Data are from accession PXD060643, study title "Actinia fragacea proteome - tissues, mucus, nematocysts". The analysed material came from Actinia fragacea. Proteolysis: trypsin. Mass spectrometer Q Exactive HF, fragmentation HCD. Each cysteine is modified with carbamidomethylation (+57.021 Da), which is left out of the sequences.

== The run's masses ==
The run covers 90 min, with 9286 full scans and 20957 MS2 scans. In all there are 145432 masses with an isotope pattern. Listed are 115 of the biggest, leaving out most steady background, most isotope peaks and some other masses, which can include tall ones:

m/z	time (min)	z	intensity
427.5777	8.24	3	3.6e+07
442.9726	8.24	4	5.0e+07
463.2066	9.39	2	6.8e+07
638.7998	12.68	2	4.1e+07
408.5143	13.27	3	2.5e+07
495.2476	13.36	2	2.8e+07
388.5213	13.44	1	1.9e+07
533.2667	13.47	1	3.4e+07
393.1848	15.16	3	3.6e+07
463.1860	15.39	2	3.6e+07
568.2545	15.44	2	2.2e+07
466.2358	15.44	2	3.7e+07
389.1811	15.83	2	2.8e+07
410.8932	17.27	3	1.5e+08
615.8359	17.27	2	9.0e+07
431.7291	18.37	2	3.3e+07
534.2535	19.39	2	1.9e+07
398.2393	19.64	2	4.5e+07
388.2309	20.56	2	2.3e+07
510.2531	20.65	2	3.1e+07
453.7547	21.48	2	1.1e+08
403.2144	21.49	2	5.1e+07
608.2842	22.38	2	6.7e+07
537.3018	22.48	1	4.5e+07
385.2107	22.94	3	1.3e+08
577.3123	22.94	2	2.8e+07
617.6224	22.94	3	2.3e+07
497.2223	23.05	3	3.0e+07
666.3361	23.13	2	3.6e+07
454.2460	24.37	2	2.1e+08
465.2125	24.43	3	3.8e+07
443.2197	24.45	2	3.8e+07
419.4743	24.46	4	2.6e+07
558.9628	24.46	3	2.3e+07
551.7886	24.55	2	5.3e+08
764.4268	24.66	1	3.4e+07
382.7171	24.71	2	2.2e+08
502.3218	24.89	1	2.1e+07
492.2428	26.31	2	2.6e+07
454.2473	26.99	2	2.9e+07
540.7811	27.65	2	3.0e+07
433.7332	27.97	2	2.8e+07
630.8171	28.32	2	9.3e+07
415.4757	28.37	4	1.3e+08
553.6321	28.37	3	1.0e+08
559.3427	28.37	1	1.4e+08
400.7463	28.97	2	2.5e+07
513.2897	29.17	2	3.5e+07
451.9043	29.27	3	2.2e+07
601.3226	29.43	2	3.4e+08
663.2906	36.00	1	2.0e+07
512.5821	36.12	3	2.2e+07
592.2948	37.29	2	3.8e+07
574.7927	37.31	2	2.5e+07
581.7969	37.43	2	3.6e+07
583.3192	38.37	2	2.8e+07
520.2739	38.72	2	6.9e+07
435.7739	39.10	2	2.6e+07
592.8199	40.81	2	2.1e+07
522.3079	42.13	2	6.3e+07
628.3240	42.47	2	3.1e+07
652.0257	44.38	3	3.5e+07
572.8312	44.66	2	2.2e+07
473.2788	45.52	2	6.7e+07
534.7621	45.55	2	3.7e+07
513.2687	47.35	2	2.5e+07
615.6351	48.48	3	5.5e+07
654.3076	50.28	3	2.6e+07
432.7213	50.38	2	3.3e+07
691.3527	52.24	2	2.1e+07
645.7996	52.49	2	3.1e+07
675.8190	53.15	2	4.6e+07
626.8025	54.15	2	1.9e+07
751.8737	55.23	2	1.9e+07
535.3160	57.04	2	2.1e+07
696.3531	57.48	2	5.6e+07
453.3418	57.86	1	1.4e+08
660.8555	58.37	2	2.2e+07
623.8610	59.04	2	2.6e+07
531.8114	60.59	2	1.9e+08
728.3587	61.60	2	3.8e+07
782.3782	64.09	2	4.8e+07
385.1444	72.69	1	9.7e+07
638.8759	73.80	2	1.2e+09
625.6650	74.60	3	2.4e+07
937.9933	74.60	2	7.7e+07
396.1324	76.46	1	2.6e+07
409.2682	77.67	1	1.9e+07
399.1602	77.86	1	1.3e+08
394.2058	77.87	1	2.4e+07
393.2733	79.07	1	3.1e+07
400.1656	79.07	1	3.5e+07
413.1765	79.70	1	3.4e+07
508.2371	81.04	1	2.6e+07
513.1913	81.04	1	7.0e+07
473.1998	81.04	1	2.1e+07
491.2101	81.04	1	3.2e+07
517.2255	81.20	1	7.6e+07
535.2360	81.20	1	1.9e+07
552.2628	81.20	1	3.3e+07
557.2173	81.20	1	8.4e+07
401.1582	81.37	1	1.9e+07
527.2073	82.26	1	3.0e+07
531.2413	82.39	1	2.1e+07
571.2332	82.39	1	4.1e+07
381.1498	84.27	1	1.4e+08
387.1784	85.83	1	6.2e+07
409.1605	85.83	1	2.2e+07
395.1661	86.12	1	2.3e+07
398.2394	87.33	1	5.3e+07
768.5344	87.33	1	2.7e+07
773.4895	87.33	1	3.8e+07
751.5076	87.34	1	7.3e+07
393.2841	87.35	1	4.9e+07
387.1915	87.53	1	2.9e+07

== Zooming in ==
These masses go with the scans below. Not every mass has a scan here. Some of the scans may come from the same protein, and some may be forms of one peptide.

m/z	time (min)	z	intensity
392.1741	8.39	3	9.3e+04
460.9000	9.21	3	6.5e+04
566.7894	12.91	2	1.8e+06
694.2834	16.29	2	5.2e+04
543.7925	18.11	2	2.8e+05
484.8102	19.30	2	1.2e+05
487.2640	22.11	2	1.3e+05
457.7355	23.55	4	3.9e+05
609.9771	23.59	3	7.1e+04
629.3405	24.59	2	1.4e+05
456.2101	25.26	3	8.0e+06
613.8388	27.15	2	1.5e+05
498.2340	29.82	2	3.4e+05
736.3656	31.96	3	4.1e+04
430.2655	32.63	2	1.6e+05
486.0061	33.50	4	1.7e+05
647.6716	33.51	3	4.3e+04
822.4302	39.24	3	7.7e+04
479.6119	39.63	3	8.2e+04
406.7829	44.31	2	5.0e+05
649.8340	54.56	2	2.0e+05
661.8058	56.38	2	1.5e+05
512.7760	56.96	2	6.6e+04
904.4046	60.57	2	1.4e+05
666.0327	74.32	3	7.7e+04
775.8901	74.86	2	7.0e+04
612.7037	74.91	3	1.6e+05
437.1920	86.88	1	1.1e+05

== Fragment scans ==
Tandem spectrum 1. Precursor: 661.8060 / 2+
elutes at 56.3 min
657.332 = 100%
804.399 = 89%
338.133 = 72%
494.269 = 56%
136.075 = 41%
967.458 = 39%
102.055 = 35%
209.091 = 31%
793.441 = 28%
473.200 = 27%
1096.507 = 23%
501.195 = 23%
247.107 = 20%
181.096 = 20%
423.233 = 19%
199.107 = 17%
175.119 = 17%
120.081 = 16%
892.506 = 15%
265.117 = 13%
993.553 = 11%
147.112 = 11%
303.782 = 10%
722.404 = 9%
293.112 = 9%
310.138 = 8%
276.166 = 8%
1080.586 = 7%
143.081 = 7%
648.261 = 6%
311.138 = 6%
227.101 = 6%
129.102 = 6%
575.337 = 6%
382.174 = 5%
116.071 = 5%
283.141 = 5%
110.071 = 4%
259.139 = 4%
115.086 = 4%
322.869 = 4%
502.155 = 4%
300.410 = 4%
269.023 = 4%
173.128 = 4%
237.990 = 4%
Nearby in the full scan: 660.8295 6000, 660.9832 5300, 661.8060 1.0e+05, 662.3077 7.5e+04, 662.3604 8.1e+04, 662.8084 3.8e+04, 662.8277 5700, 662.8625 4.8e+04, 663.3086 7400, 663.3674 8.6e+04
Likeliest peptide: EPEYFYAFTR (confidence 0.99)
From: Uncharacterized protein LOC116287747 (LOC116287747, A0A6P8H1M2, Actinia tenebrosa)
Peak identities:
  102.055 a1+
  120.081 imm(F)
  136.075 imm(Y)
  175.119 y1+
  199.107 a2+
  209.091 b2-H2O+
  227.101 b2+
  259.139 y2-NH3+
  265.117 internal-EY-CO
  276.166 y2+
  283.141 internal-YF-CO
  293.112 internal-EY
  311.138 internal-YF
  338.133 b3-H2O+
  382.174 internal-FYA
  423.233 y3+
  494.269 y4+
  501.195 b4-H2O+
  648.261 b5-H2O+
  657.332 y5+
  804.399 y6+
  967.458 y7+
  1096.507 y8+

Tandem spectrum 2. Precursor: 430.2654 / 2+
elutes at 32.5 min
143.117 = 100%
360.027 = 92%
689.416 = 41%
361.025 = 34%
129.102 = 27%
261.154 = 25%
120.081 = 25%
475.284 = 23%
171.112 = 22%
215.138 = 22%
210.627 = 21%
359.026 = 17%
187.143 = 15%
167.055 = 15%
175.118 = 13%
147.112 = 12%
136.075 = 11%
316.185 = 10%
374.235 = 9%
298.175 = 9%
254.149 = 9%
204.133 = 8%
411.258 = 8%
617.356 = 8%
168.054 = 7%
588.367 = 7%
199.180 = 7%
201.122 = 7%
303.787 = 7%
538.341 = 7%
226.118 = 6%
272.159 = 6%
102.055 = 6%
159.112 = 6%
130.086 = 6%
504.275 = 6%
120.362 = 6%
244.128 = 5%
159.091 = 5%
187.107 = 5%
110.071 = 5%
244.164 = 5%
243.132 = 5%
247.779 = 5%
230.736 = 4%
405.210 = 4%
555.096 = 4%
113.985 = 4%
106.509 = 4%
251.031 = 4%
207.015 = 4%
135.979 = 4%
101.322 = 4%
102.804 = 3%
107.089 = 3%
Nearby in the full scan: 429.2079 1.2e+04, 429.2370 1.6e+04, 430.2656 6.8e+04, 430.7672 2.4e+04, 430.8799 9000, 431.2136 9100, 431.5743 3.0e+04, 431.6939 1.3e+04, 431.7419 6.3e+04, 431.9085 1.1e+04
Likeliest peptide: GITLTINK (confidence 0.99)
From: Uncharacterized protein LOC116287856 (LOC116287856, A0A6P8H1Z2, Actinia tenebrosa)
Peak identities:
  129.102 y1-H2O+
  130.086 y1-NH3+
  143.117 a2+
  147.112 y1+
  171.112 b2+
  244.128 y2-NH3+
  244.164 a3+
  254.149 b3-H2O+
  261.154 y2+
  272.159 b3+
  298.175 internal-TLT-H2O
  316.185 internal-TLT
  374.235 y3+
  475.284 y4+
  588.367 y5+
  689.416 y6+

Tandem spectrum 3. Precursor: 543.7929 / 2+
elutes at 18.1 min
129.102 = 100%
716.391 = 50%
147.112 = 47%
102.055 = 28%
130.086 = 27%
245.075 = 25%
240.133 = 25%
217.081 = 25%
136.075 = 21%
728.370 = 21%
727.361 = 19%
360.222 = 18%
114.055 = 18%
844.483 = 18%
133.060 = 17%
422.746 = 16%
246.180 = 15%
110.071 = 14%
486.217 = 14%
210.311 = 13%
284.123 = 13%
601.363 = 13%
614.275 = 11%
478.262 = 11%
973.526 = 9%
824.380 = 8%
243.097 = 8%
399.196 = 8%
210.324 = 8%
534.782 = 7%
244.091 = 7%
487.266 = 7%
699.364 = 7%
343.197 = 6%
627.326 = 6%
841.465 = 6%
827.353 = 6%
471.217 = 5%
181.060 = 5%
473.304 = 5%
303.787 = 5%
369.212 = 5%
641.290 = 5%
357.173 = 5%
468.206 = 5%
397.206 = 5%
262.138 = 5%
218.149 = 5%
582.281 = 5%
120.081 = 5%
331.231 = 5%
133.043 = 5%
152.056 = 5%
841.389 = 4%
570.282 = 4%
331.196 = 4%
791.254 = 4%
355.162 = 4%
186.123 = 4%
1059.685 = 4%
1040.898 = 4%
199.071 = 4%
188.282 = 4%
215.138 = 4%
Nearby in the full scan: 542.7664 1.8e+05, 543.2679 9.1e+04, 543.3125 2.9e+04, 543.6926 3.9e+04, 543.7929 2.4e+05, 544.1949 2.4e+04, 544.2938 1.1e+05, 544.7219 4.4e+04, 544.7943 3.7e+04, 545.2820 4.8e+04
Likeliest peptide: (+42.01)-AEKDQINVK (confidence 0.99)
From: FK506-binding protein 5-like (LOC116290839, A0A6P8HFQ2, Actinia tenebrosa)
Peak identities:
  102.055 imm(E)
  114.055 b1+
  129.102 y1-H2O+
  130.086 y1-NH3+
  147.112 y1+
  243.097 b2+
  244.091 internal-DQ
  246.180 y2+
  343.197 a3+
  357.173 internal-DQI
  360.222 y3+
  422.746 y7++
  468.206 b4-H2O+
  471.217 internal-DQIN
  473.304 y4+
  478.262 y8-H2O++
  486.217 b4+
  487.266 y8++
  534.782 parent-H2O++
  601.363 y5+
  614.275 b5+
  699.364 y6-NH3+
  716.391 y6+
  727.361 b6+
  824.380 b7-NH3+
  844.483 y7+
  973.526 y8+

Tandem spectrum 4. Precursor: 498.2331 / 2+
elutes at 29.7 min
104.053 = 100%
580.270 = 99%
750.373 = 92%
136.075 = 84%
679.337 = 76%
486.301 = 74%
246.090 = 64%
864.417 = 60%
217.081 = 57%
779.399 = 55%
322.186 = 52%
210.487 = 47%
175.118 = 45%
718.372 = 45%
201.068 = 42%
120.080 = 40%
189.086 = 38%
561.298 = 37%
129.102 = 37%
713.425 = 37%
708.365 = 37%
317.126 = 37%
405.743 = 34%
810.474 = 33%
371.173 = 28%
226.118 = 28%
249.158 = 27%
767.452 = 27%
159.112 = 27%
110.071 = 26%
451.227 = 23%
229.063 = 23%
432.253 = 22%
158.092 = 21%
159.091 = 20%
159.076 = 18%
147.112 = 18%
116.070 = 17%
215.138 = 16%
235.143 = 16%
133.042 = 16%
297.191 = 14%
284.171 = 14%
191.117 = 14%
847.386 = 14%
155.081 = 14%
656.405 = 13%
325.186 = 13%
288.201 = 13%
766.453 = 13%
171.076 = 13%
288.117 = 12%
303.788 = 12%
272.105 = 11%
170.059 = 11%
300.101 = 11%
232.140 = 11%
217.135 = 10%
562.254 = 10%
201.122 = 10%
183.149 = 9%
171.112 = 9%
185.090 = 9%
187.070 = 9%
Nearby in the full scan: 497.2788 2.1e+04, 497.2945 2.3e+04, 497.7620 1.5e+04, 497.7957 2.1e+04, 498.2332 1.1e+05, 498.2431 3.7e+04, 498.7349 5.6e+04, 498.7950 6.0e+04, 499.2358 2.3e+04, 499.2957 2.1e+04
Likeliest peptide: MNAVEEFR (confidence 0.99)
From: Adenylyl cyclase-associated protein 1-like isoform X1 (LOC116295482, A0A6P8HUW0, Actinia tenebrosa)
Peak identities:
  104.053 imm(M)
  120.080 imm(F)
  158.092 y1-NH3+
  175.118 y1+
  229.063 b2-NH3+
  246.090 b2+
  300.101 b3-NH3+
  317.126 b3+
  322.186 y2+
  451.227 y3+
  562.254 y4-H2O+
  580.270 y4+
  679.337 y5+
  750.373 y6+
  847.386 y7-NH3+
  864.417 y7+

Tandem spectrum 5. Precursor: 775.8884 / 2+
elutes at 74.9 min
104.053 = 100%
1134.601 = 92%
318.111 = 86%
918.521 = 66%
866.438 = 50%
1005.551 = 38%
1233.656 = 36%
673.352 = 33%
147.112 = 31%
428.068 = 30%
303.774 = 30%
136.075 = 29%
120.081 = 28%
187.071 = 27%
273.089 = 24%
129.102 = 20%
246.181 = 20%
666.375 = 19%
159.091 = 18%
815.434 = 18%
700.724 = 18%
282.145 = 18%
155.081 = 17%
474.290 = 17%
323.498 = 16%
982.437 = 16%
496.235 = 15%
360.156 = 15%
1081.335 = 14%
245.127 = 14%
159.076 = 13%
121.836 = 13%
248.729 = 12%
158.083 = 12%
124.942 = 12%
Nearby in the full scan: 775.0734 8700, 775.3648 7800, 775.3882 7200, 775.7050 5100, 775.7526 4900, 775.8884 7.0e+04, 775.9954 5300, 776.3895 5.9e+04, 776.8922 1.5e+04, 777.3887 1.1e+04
Likeliest peptide: DAMVESPFSILDVK (confidence 0.99)
From: Uncharacterized protein LOC116294035 (LOC116294035, A0A6P8HQN2, Actinia tenebrosa)
Peak identities:
  104.053 imm(M)
  120.081 imm(F)
  129.102 y1-H2O+
  147.112 y1+
  159.076 a2+
  187.071 b2+
  245.127 internal-PF
  246.181 y2+
  318.111 b3+
  360.156 internal-MVE
  474.290 y4+
  673.352 internal-PFSILD
  918.521 y8+
  1005.551 y9+
  1134.601 y10+
  1233.656 y11+

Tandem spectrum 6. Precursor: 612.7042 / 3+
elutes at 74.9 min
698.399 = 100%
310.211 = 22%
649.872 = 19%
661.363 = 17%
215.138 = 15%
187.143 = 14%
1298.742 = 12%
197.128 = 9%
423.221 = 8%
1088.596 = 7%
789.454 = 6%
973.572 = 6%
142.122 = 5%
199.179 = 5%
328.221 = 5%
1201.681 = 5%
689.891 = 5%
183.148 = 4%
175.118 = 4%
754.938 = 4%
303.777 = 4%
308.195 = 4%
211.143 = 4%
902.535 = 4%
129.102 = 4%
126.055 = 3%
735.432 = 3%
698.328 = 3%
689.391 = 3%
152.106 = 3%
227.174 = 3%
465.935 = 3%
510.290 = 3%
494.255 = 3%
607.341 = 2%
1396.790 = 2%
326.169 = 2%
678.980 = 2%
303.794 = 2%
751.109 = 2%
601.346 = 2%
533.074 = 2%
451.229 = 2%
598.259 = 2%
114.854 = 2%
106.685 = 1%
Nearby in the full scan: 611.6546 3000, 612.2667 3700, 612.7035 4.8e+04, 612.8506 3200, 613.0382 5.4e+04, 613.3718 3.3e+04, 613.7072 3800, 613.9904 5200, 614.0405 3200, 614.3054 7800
Likeliest peptide: LTILPPIDALKPLFER (confidence 0.99)
From: alanine transaminase (LOC116300404, A0A6P8ICA3, Actinia tenebrosa)
Peak identities:
  175.118 y1+
  183.148 internal-LP-CO
  187.143 a2+
  197.128 b2-H2O+
  199.179 internal-IL-CO
  211.143 internal-LP
  215.138 b2+
  227.174 internal-IL
  308.195 internal-LPP
  310.211 b3-H2O+
  326.169 internal-PID
  328.221 b3+
  423.221 internal-PPID
  451.229 y3+
  494.255 internal-PPIDA
  510.290 internal-PIDAL
  601.346 y10++
  607.341 internal-PPIDAL
  649.872 y11++
  661.363 y5+
  689.391 y12-H2O++
  689.891 y12-NH3++
  698.399 y12++
  754.938 y13++
  789.454 y6+
  902.535 y7+
  973.572 y8+
  1088.596 y9+
  1201.681 y10+
  1298.742 y11+

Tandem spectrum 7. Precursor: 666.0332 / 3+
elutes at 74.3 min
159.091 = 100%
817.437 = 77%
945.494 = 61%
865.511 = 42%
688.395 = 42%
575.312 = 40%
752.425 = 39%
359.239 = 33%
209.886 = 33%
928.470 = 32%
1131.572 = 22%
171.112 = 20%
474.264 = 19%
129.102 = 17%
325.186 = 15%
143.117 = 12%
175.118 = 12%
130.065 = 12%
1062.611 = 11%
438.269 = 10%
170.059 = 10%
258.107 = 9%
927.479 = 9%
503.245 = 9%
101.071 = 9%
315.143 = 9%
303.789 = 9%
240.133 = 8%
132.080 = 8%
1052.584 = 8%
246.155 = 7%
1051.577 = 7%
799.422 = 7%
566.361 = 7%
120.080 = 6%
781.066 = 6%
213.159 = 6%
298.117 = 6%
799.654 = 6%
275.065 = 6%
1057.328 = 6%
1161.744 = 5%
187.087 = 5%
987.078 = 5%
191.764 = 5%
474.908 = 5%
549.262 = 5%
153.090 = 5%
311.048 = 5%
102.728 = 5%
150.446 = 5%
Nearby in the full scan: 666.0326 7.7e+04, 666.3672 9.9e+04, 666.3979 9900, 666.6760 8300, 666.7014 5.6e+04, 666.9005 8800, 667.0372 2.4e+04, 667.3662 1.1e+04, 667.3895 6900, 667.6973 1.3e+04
Likeliest peptide: VAEKPLNIWQELTDLAR (confidence 0.99)
From: Kynurenine--oxoglutarate transaminase 3-like (LOC116293035, A0A6P8HMP6, Actinia tenebrosa)
Peak identities:
  101.071 imm(Q)
  143.117 a2+
  159.091 imm(W)
  171.112 b2+
  175.118 y1+
  246.155 y2+
  258.107 internal-QE
  315.143 internal-WQ
  325.186 internal-PLN
  359.239 y3+
  438.269 internal-PLNI
  474.264 y4+
  575.312 y5+
  688.395 y6+
  752.425 b7+
  799.422 y7-H2O+
  817.437 y7+
  865.511 b8+
  927.479 y8-H2O+
  928.470 y8-NH3+
  945.494 y8+
  1131.572 y9+

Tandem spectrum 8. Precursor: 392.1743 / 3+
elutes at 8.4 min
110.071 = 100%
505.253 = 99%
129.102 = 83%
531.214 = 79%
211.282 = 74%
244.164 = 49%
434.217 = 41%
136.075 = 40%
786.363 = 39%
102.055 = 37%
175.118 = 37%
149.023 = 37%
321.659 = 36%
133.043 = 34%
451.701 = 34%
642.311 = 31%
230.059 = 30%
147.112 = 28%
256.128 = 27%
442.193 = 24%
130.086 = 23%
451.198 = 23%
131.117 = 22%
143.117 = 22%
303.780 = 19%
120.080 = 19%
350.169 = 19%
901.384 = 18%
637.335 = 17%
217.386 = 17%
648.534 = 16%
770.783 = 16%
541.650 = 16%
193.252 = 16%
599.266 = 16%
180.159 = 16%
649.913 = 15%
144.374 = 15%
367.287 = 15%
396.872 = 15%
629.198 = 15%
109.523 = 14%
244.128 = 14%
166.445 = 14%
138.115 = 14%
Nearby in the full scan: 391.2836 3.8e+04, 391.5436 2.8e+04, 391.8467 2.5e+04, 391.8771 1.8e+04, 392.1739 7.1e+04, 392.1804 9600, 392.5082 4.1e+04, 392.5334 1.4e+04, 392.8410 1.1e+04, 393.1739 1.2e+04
Likeliest peptide: ICDSGHAVCR (confidence 0.99)
From: E3 ubiquitin-protein ligase (LOC116300628, A0A6P8IF89, Actinia tenebrosa)
Peak identities:
  110.071 imm(H)
  133.043 imm(C(cam))
  175.118 y1+
  321.659 y5++
  350.169 y6++
  434.217 y3+
  442.193 y8-H2O++
  451.198 y8++
  505.253 y4+
  531.214 y9++
  642.311 y5+
  786.363 y7+
  901.384 y8+

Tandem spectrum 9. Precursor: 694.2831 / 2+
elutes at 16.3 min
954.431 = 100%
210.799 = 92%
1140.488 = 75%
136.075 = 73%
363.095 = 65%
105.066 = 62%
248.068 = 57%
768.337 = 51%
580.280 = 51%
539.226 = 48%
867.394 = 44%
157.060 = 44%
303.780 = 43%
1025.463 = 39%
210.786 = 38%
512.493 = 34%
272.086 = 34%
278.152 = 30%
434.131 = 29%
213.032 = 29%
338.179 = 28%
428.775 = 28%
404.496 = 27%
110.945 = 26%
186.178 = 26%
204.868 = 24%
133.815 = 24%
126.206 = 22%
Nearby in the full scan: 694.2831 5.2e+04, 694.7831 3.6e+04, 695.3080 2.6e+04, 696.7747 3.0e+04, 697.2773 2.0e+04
Likeliest peptide: SCDASVQTCTMK (confidence 0.99)
From: Keratin-associated protein 10-1-like (LOC116286649, A0A6P8H111, Actinia tenebrosa) (or a close relative)
Peak identities:
  248.068 b2+
  278.152 y2+
  363.095 b3+
  434.131 b4+
  539.226 y4+
  768.337 y6+
  867.394 y7+
  954.431 y8+
  1025.463 y9+
  1140.488 y10+

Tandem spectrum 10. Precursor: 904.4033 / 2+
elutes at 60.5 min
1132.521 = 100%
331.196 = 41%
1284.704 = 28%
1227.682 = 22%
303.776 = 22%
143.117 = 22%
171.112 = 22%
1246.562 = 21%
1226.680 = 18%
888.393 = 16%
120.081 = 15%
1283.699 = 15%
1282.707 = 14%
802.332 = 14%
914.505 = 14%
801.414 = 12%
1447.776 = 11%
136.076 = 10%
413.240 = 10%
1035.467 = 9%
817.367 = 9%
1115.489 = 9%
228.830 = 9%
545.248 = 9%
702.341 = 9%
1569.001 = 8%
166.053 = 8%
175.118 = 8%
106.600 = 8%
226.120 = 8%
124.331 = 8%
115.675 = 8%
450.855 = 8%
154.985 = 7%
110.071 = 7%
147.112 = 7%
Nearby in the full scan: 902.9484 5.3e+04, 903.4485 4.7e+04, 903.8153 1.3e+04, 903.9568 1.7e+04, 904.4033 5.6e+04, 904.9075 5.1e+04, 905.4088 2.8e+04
Likeliest peptide: GIEDFNPFADENQPSK (confidence 0.90)
From: Secretory carrier-associated membrane protein (LOC116299979, A0A6P8IDT1, Actinia tenebrosa)
Peak identities:
  120.081 imm(F)
  143.117 a2+
  147.112 y1+
  171.112 b2+
  331.196 y3+
  702.341 y6+
  817.367 y7+
  888.393 y8+
  1035.467 y9+
  1115.489 y10-NH3+
  1132.521 y10+
  1246.562 y11+

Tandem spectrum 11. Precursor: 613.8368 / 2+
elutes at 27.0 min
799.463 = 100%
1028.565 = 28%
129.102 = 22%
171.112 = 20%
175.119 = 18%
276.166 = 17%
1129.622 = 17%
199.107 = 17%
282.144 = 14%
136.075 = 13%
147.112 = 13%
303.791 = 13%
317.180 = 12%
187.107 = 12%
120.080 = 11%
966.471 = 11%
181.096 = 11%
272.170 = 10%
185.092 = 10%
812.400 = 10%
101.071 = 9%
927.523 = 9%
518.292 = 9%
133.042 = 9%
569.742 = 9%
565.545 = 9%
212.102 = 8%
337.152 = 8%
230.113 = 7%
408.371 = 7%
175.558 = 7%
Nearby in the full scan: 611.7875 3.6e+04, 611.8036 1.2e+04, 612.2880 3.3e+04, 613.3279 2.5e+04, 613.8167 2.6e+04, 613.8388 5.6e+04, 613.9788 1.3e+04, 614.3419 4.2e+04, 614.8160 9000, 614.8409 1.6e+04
Likeliest peptide: PTTQPAIIETR (confidence 0.99)
From: Secretory carrier-associated membrane protein (LOC116299979, A0A6P8IDT1, Actinia tenebrosa)
Peak identities:
  101.071 imm(Q)
  171.112 a2+
  175.119 y1+
  181.096 b2-H2O+
  199.107 b2+
  212.102 internal-TQ-H2O
  230.113 internal-TQ
  276.166 y2+
  282.144 b3-H2O+
  518.292 y4+
  799.463 y7+
  927.523 y8+
  1028.565 y9+
  1129.622 y10+

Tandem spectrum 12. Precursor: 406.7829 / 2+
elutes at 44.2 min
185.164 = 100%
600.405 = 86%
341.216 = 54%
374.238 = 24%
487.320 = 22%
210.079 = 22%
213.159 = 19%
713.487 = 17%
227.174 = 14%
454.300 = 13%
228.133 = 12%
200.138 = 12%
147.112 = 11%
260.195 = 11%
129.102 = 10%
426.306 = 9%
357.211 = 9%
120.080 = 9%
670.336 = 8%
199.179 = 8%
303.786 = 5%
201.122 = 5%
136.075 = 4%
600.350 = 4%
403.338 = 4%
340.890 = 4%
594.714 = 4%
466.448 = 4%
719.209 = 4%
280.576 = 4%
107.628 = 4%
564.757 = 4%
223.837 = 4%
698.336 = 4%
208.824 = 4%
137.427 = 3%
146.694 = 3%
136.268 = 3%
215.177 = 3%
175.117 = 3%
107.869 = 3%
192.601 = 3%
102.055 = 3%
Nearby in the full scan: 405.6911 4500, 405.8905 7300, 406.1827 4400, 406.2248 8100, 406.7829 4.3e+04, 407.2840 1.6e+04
Likeliest peptide: VILLNIK (confidence 0.95)
From: Uncharacterized protein LOC116287747 (LOC116287747, A0A6P8H1M2, Actinia tenebrosa)
Peak identities:
  129.102 y1-H2O+
  147.112 y1+
  185.164 a2+
  199.179 internal-IL-CO
  200.138 internal-LN-CO
  213.159 b2+
  227.174 internal-IL
  228.133 internal-LN
  260.195 y2+
  341.216 internal-LLN
  357.211 y3-NH3+
  374.238 y3+
  454.300 internal-ILLN
  487.320 y4+
  600.405 y5+
  713.487 y6+

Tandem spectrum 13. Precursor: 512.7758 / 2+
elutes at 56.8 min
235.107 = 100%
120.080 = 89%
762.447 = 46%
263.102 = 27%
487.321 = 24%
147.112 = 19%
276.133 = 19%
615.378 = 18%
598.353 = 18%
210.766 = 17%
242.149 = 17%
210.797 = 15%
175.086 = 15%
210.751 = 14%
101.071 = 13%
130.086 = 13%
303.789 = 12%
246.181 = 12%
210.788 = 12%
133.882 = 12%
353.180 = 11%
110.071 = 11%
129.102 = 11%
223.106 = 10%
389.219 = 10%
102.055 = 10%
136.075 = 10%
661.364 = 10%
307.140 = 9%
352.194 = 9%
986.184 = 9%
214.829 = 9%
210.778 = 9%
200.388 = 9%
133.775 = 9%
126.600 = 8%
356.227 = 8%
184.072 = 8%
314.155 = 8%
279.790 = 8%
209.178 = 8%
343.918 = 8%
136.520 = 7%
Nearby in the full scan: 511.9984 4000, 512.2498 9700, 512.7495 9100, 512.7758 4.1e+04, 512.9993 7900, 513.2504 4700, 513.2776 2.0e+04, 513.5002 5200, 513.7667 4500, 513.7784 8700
Likeliest peptide: DFFQLQVK (confidence 0.99)
From: Protocadherin Fat 4-like (LOC116287419, A0A6P8HBT4, Actinia tenebrosa)
Peak identities:
  101.071 imm(Q)
  120.080 imm(F)
  129.102 y1-H2O+
  130.086 y1-NH3+
  147.112 y1+
  235.107 a2+
  242.149 internal-QL
  246.181 y2+
  263.102 b2+
  276.133 internal-FQ
  356.227 y3-H2O+
  389.219 internal-FQL
  487.321 y4+
  598.353 y5-NH3+
  615.378 y5+
  762.447 y6+

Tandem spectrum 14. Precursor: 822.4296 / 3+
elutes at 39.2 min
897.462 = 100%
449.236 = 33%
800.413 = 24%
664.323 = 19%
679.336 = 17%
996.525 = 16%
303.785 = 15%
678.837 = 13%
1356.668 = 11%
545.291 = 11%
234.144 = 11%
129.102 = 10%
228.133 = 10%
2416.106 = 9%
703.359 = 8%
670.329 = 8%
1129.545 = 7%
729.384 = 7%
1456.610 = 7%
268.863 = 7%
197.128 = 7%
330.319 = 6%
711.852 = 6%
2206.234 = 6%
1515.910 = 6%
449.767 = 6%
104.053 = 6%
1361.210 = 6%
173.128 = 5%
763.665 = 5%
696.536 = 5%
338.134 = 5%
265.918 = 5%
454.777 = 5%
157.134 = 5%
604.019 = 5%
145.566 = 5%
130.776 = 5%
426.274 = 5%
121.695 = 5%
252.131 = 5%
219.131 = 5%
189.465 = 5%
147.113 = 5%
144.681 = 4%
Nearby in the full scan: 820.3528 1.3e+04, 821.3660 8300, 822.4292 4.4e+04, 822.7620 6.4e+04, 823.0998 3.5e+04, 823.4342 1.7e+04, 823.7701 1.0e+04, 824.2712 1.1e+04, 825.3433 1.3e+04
Likeliest peptide: INSNTAKPSISNEIVPPSAPVDSK (confidence 0.90)
From: Eukaryotic translation initiation factor 4 gamma 2 (LOC116289948, A0A6P8HAW6, Actinia tenebrosa)
Peak identities:
  129.102 y1-H2O+
  147.113 y1+
  197.128 internal-VP
  228.133 b2+
  234.144 y2+
  449.236 y9++
  545.291 y5+
  670.329 b13-NH3++
  678.837 b13++
  679.336 b13++ M+1
  703.359 y7+
  711.852 y14-NH3++
  729.384 b7+
  800.413 y8+
  897.462 y9+
  996.525 y10+
  1356.668 b13+

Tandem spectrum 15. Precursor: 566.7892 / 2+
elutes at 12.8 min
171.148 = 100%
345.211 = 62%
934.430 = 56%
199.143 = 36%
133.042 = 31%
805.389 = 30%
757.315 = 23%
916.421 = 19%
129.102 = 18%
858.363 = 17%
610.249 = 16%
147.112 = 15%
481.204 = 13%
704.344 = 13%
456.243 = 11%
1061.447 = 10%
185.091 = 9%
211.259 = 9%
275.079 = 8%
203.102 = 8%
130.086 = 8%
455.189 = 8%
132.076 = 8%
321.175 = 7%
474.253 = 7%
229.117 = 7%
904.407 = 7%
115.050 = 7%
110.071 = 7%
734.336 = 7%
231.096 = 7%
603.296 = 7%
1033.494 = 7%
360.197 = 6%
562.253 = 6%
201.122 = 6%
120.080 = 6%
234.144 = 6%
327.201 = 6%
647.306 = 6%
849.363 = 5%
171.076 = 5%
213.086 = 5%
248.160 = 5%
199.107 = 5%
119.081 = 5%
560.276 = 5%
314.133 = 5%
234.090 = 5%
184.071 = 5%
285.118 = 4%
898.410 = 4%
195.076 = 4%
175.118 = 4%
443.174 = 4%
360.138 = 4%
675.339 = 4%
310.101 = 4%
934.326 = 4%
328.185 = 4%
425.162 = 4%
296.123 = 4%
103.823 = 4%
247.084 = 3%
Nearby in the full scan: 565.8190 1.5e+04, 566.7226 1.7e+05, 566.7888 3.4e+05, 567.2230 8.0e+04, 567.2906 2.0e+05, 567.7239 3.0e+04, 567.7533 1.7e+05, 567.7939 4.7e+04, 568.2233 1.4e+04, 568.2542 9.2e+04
Likeliest peptide: VVETTEEPTK (confidence 0.99)
From: Alpha-adducin-like (LOC116291292, A0A6P8HNR1, Actinia tenebrosa)
Peak identities:
  129.102 y1-H2O+
  130.086 y1-NH3+
  147.112 y1+
  171.148 a2+
  185.091 internal-TT-H2O
  199.107 internal-PT
  199.143 b2+
  201.122 internal-VE-CO
  203.102 internal-TT
  213.086 internal-ET-H2O
  229.117 internal-VE
  231.096 internal-ET
  248.160 y2+
  327.201 y3-H2O+
  328.185 b3+
  345.211 y3+
  360.138 internal-TEE
  456.243 y4-H2O+
  474.253 y4+
  603.296 y5+
  704.344 y6+
  805.389 y7+
  916.421 y8-H2O+
  934.430 y8+
  1033.494 y9+

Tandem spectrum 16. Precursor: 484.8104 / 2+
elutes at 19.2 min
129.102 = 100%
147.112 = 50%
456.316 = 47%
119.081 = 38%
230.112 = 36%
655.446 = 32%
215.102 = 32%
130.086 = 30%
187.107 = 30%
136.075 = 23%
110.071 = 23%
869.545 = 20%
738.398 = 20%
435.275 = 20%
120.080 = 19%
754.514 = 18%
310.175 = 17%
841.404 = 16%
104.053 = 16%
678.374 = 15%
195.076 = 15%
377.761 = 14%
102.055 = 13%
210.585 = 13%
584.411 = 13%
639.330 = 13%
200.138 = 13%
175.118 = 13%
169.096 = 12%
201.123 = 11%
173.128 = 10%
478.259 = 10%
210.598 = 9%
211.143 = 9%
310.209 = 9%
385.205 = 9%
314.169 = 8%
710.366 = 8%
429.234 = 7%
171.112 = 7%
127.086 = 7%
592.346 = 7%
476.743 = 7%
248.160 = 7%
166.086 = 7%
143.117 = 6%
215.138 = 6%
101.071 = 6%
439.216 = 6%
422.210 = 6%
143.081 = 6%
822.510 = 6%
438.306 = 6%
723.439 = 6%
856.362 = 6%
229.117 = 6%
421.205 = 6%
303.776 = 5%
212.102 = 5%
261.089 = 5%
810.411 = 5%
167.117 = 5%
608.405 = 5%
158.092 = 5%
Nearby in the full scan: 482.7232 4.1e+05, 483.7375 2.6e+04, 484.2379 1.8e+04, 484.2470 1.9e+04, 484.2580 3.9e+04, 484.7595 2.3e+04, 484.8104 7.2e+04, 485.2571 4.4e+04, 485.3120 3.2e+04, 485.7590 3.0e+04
Likeliest peptide: VDVAKPLVK (confidence 0.99)
From: Eukaryotic translation initiation factor 4 gamma 2 (LOC116289948, A0A6P8HAW6, Actinia tenebrosa)
Peak identities:
  129.102 y1-H2O+
  130.086 y1-NH3+
  147.112 y1+
  187.107 a2+
  215.102 b2+
  310.209 internal-PLV
  314.169 b3+
  377.761 y7++
  385.205 b4+
  435.275 y8++
  438.306 y4-H2O+
  456.316 y4+
  584.411 y5+
  592.346 b6-H2O+
  655.446 y6+
  723.439 b7+
  754.514 y7+
  822.510 b8+
  869.545 y8+

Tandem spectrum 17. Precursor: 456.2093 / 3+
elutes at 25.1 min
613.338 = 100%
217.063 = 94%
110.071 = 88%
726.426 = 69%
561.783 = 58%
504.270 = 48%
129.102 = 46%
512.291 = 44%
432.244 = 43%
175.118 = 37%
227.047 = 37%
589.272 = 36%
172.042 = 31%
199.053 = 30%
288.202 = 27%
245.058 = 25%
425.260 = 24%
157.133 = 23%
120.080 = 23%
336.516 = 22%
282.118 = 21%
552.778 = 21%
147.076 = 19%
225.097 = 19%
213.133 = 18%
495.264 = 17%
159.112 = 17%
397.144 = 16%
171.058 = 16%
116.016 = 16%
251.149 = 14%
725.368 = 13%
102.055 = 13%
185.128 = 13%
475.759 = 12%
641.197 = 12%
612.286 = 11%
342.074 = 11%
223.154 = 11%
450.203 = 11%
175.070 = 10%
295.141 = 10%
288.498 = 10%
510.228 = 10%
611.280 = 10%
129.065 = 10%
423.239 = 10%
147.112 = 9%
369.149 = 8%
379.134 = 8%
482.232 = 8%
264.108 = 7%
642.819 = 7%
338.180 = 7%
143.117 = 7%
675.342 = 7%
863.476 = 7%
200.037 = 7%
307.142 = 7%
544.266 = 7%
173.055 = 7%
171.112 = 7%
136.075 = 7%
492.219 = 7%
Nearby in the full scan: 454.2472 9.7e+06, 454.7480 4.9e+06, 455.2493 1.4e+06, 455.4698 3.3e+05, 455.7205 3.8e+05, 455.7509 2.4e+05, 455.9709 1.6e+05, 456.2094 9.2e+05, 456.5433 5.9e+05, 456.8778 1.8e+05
Likeliest peptide: unassigned

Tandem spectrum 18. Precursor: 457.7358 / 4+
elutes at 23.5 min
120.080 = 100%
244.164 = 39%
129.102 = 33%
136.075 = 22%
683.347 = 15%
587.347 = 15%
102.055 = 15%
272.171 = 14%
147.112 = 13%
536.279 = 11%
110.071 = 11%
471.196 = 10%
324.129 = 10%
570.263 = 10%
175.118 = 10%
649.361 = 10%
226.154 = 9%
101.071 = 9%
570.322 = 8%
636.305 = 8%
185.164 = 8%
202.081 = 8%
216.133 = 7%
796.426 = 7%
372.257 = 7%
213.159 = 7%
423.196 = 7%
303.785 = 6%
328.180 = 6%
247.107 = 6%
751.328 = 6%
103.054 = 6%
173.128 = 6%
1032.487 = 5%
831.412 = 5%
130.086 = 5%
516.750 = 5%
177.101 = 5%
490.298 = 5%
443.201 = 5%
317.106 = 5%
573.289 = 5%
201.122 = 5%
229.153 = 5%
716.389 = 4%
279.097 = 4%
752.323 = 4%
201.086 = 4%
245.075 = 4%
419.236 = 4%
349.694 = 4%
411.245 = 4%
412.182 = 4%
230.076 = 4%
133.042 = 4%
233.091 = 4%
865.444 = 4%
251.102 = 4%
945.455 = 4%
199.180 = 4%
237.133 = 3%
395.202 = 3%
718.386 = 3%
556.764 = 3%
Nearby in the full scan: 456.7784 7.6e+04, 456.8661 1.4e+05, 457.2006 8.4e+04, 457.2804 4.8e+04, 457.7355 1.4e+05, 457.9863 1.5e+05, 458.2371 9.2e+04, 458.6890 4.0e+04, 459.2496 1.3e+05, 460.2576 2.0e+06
Likeliest peptide: FGEHVLLSNDEQSKPK (confidence 0.99)
From: FK506-binding protein 5-like (LOC116290839, A0A6P8HFQ2, Actinia tenebrosa)
Peak identities:
  101.071 imm(Q)
  102.055 imm(E)
  110.071 imm(H)
  120.080 imm(F)
  129.102 y1-H2O+
  130.086 y1-NH3+
  147.112 y1+
  173.128 internal-LS-CO
  177.101 a2+
  185.164 internal-VL-CO
  201.122 internal-LS
  202.081 internal-SN
  213.159 internal-VL
  216.133 internal-SK
  226.154 y2-H2O+
  230.076 internal-ND
  237.133 internal-HV
  244.164 y2+
  245.075 internal-DE
  317.106 internal-SND
  324.129 internal-GEH
  349.694 y6-H2O++
  372.257 y3+
  423.196 internal-GEHV
  443.201 a4+
  471.196 b4+
  516.750 y9++
  556.764 b10++
  570.263 b5+
  570.322 y5-NH3+
  573.289 y10++
  587.347 y5+
  683.347 b6+
  716.389 y6+
  796.426 b7+
  831.412 y7+
  865.444 b8-H2O+
  945.455 y8+
  1032.487 y9+

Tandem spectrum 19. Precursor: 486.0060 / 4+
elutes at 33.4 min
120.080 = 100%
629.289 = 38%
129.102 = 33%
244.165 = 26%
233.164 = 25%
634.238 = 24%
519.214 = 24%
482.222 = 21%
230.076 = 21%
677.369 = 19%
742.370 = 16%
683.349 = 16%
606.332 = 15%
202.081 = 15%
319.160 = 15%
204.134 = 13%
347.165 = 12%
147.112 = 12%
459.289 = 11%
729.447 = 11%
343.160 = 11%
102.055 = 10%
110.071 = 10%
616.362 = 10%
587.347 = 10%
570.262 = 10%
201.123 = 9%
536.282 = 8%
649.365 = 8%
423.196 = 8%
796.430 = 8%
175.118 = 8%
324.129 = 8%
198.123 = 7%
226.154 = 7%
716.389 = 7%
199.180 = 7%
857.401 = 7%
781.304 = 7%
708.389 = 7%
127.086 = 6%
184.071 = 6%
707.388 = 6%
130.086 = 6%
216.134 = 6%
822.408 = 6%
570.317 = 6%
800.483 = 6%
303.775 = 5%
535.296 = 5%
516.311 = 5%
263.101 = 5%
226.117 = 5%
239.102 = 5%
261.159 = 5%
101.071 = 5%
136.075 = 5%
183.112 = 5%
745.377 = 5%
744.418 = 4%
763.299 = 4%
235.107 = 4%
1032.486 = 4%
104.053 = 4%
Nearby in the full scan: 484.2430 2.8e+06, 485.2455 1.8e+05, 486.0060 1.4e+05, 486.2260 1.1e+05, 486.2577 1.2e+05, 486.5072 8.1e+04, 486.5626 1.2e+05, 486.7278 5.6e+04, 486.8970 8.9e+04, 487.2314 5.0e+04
Compared with scan 18, the neutral mass is about 113.08 Da heavier. Recurring here: that scan's y1+, y2+, y5+, y6+ and y9+. Shifted by that mass: scan 18's b5+ to 683.349 (b6+ here), b6+ to 796.430 (b7+ here).
Likeliest peptide: LFGEHVLLSNDEQSKPK (confidence 0.99)
From: FK506-binding protein 5-like (LOC116290839, A0A6P8HFQ2, Actinia tenebrosa)
Peak identities:
  101.071 imm(Q)
  102.055 imm(E)
  110.071 imm(H)
  120.080 imm(F)
  129.102 y1-H2O+
  130.086 y1-NH3+
  147.112 y1+
  226.154 y2-H2O+
  233.164 a2+
  244.165 y2+
  261.159 b2+
  324.129 internal-GEH
  423.196 internal-GEHV
  459.289 y4+
  570.317 y5-NH3+
  587.347 y5+
  683.349 b6+
  716.389 y6+
  796.430 b7+
  1032.486 y9+

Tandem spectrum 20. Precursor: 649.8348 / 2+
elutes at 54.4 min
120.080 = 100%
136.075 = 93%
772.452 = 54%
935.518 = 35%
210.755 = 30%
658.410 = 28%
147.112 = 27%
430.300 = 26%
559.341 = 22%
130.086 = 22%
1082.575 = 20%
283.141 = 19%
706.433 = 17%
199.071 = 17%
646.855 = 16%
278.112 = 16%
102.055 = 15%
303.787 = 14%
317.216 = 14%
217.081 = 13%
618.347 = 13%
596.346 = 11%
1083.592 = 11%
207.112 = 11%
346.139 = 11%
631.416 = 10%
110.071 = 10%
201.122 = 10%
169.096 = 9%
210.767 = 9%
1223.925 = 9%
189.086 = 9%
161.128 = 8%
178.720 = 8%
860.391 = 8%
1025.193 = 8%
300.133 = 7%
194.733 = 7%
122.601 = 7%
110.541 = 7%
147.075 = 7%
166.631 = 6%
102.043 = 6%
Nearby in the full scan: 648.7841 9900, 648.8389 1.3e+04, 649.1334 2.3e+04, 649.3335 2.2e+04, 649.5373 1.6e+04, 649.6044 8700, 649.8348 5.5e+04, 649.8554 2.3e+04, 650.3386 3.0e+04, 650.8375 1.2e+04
Likeliest peptide: ESFYNVELGIK (confidence 0.99)
From: Mammalian ependymin-related protein 1-like isoform X1 (LOC116299585, A0A6P8IAB4, Actinia tenebrosa)
Peak identities:
  102.055 a1+
  120.080 imm(F)
  130.086 y1-NH3+
  136.075 imm(Y)
  147.112 y1+
  189.086 a2+
  199.071 b2-H2O+
  217.081 b2+
  278.112 internal-YN
  317.216 y3+
  346.139 b3-H2O+
  430.300 y4+
  559.341 y5+
  658.410 y6+
  772.452 y7+
  935.518 y8+
  1082.575 y9+

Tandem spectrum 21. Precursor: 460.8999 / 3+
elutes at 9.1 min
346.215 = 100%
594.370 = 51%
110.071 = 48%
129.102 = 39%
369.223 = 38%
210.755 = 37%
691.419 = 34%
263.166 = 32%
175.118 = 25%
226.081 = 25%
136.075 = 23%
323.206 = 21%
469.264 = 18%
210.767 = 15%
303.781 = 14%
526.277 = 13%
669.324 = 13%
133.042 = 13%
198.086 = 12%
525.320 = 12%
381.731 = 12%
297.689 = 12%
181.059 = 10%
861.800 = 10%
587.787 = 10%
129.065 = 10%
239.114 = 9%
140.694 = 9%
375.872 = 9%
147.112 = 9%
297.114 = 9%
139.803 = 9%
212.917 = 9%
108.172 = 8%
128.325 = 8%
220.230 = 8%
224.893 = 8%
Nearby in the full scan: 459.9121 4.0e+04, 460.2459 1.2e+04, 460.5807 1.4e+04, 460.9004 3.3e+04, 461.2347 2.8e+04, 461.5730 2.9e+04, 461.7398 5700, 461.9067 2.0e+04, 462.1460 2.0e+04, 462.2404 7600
Likeliest peptide: QNSDSSAPPKPPR (confidence 0.99)
From: Unconventional myosin-XVIIIa-like (LOC116286766, A0A6P8H9N8, Actinia tenebrosa)
Peak identities:
  175.118 y1+
  226.081 b2-NH3+
  297.689 y5++
  323.206 internal-PPK
  346.215 y6++
  369.223 y3+
  381.731 y7++
  526.277 y10++
  594.370 y5+
  691.419 y6+

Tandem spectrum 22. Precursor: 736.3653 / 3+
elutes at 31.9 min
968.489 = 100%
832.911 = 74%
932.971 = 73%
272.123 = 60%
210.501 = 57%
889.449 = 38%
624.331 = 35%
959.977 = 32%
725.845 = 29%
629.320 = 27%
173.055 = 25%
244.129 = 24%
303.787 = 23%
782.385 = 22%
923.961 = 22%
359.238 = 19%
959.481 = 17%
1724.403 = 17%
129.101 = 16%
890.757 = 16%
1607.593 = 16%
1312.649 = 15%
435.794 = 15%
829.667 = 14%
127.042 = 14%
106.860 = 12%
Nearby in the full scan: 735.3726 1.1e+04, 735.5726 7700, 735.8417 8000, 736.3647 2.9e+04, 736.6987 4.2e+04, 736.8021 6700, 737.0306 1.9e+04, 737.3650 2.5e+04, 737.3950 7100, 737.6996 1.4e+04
Likeliest peptide: no confident match

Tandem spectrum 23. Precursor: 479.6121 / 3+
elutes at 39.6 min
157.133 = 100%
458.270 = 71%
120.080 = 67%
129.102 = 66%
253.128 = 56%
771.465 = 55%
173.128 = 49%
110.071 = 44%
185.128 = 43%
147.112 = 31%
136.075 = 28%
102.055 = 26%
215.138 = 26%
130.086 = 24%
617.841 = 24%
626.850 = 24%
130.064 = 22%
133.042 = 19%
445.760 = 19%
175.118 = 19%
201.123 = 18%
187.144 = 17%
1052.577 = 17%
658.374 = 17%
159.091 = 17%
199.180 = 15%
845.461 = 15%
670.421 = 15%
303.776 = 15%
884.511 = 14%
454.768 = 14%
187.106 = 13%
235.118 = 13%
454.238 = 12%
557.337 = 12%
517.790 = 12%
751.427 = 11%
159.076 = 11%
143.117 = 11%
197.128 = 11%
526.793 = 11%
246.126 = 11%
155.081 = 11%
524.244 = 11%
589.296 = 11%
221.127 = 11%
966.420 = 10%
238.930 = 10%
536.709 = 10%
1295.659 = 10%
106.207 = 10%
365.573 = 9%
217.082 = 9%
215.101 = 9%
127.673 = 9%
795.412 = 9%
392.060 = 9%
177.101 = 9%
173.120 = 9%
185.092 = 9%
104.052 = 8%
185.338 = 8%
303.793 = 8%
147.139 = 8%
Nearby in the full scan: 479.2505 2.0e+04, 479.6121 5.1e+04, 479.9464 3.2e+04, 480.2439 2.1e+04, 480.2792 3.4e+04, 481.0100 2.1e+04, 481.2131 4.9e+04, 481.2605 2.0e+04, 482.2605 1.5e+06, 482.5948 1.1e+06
Likeliest peptide: ALSISGHTLVPVSR (confidence 0.99)
From: Xaa-Pro aminopeptidase 1-like isoform X1 (LOC116296816, A0A6P8I7U4, Actinia tenebrosa)
Peak identities:
  110.071 imm(H)
  157.133 a2+
  175.118 y1+
  185.128 b2+
  221.127 y4-NH3++
  445.760 y8-H2O++
  454.768 y8++
  458.270 y4+
  517.790 y10-H2O++
  526.793 y10++
  557.337 y5+
  617.841 y12-H2O++
  626.850 y12++
  670.421 y6+
  771.465 y7+
  1052.577 y10+

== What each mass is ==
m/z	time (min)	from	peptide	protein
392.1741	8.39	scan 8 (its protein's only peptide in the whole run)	ICDSGHAVCR	E3 ubiquitin-protein ligase (A0A6P8IF89) (rests on one peptide)
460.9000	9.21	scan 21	QNSDSSAPPKPPR	Unconventional myosin-XVIIIa-like (A0A6P8H9N8)
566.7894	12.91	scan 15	VVETTEEPTK	Alpha-adducin-like (A0A6P8HNR1)
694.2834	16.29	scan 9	SCDASVQTCTMK	Keratin-associated protein 10-1-like (A0A6P8H111) (or a close relative)
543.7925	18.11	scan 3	(+42.01)-AEKDQINVK	FK506-binding protein 5-like (A0A6P8HFQ2)
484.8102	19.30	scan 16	VDVAKPLVK	Eukaryotic translation initiation factor 4 gamma 2 (A0A6P8HAW6)
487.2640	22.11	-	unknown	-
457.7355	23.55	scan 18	FGEHVLLSNDEQSKPK	FK506-binding protein 5-like (A0A6P8HFQ2)
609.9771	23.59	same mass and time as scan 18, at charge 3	FGEHVLLSNDEQSKPK	FK506-binding protein 5-like (A0A6P8HFQ2)
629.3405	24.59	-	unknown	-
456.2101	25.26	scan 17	unknown	-
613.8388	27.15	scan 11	PTTQPAIIETR	Secretory carrier-associated membrane protein (A0A6P8IDT1)
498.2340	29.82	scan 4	MNAVEEFR	Adenylyl cyclase-associated protein 1-like isoform X1 (A0A6P8HUW0)
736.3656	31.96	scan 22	unknown	-
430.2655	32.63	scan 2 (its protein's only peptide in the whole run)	GITLTINK	Uncharacterized protein LOC116287856 (A0A6P8H1Z2) (rests on one peptide)
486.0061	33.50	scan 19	LFGEHVLLSNDEQSKPK	FK506-binding protein 5-like (A0A6P8HFQ2)
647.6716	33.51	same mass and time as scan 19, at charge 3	LFGEHVLLSNDEQSKPK	FK506-binding protein 5-like (A0A6P8HFQ2)
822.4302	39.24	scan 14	INSNTAKPSISNEIVPPSAPVDSK	Eukaryotic translation initiation factor 4 gamma 2 (A0A6P8HAW6)
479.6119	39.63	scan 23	ALSISGHTLVPVSR	Xaa-Pro aminopeptidase 1-like isoform X1 (A0A6P8I7U4)
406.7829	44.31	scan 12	VILLNIK	Uncharacterized protein LOC116287747 (A0A6P8H1M2)
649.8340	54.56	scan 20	ESFYNVELGIK	Mammalian ependymin-related protein 1-like isoform X1 (A0A6P8IAB4)
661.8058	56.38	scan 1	EPEYFYAFTR	Uncharacterized protein LOC116287747 (A0A6P8H1M2)
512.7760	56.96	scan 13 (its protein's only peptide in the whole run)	DFFQLQVK	Protocadherin Fat 4-like (A0A6P8HBT4) (rests on one peptide)
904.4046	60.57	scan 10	GIEDFNPFADENQPSK	Secretory carrier-associated membrane protein (A0A6P8IDT1)
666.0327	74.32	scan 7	VAEKPLNIWQELTDLAR	Kynurenine--oxoglutarate transaminase 3-like (A0A6P8HMP6)
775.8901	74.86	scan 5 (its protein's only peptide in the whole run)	DAMVESPFSILDVK	Uncharacterized protein LOC116294035 (A0A6P8HQN2) (rests on one peptide)
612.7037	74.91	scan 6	LTILPPIDALKPLFER	alanine transaminase (A0A6P8ICA3)
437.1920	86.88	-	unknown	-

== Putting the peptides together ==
- Scans 1 and 12: 2 peptides of Uncharacterized protein LOC116287747 (LOC116287747, A0A6P8H1M2, Actinia tenebrosa). These scans cover residues 134-140 and 196-205 of its 250 residues.
- Scans 3, 18 and 19: 3 peptides of FK506-binding protein 5-like (LOC116290839, A0A6P8HFQ2, Actinia tenebrosa). These scans cover residues 2-10 and 356-372 of its 643 residues.
- Scans 10 and 11: 2 peptides of Secretory carrier-associated membrane protein (LOC116299979, A0A6P8IDT1, Actinia tenebrosa). These scans cover residues 29-44 and 63-73 of its 339 residues.
- Scans 14 and 16: 2 peptides of Eukaryotic translation initiation factor 4 gamma 2 (LOC116289948, A0A6P8HAW6, Actinia tenebrosa). These scans cover residues 339-347 and 393-416 of its 1578 residues.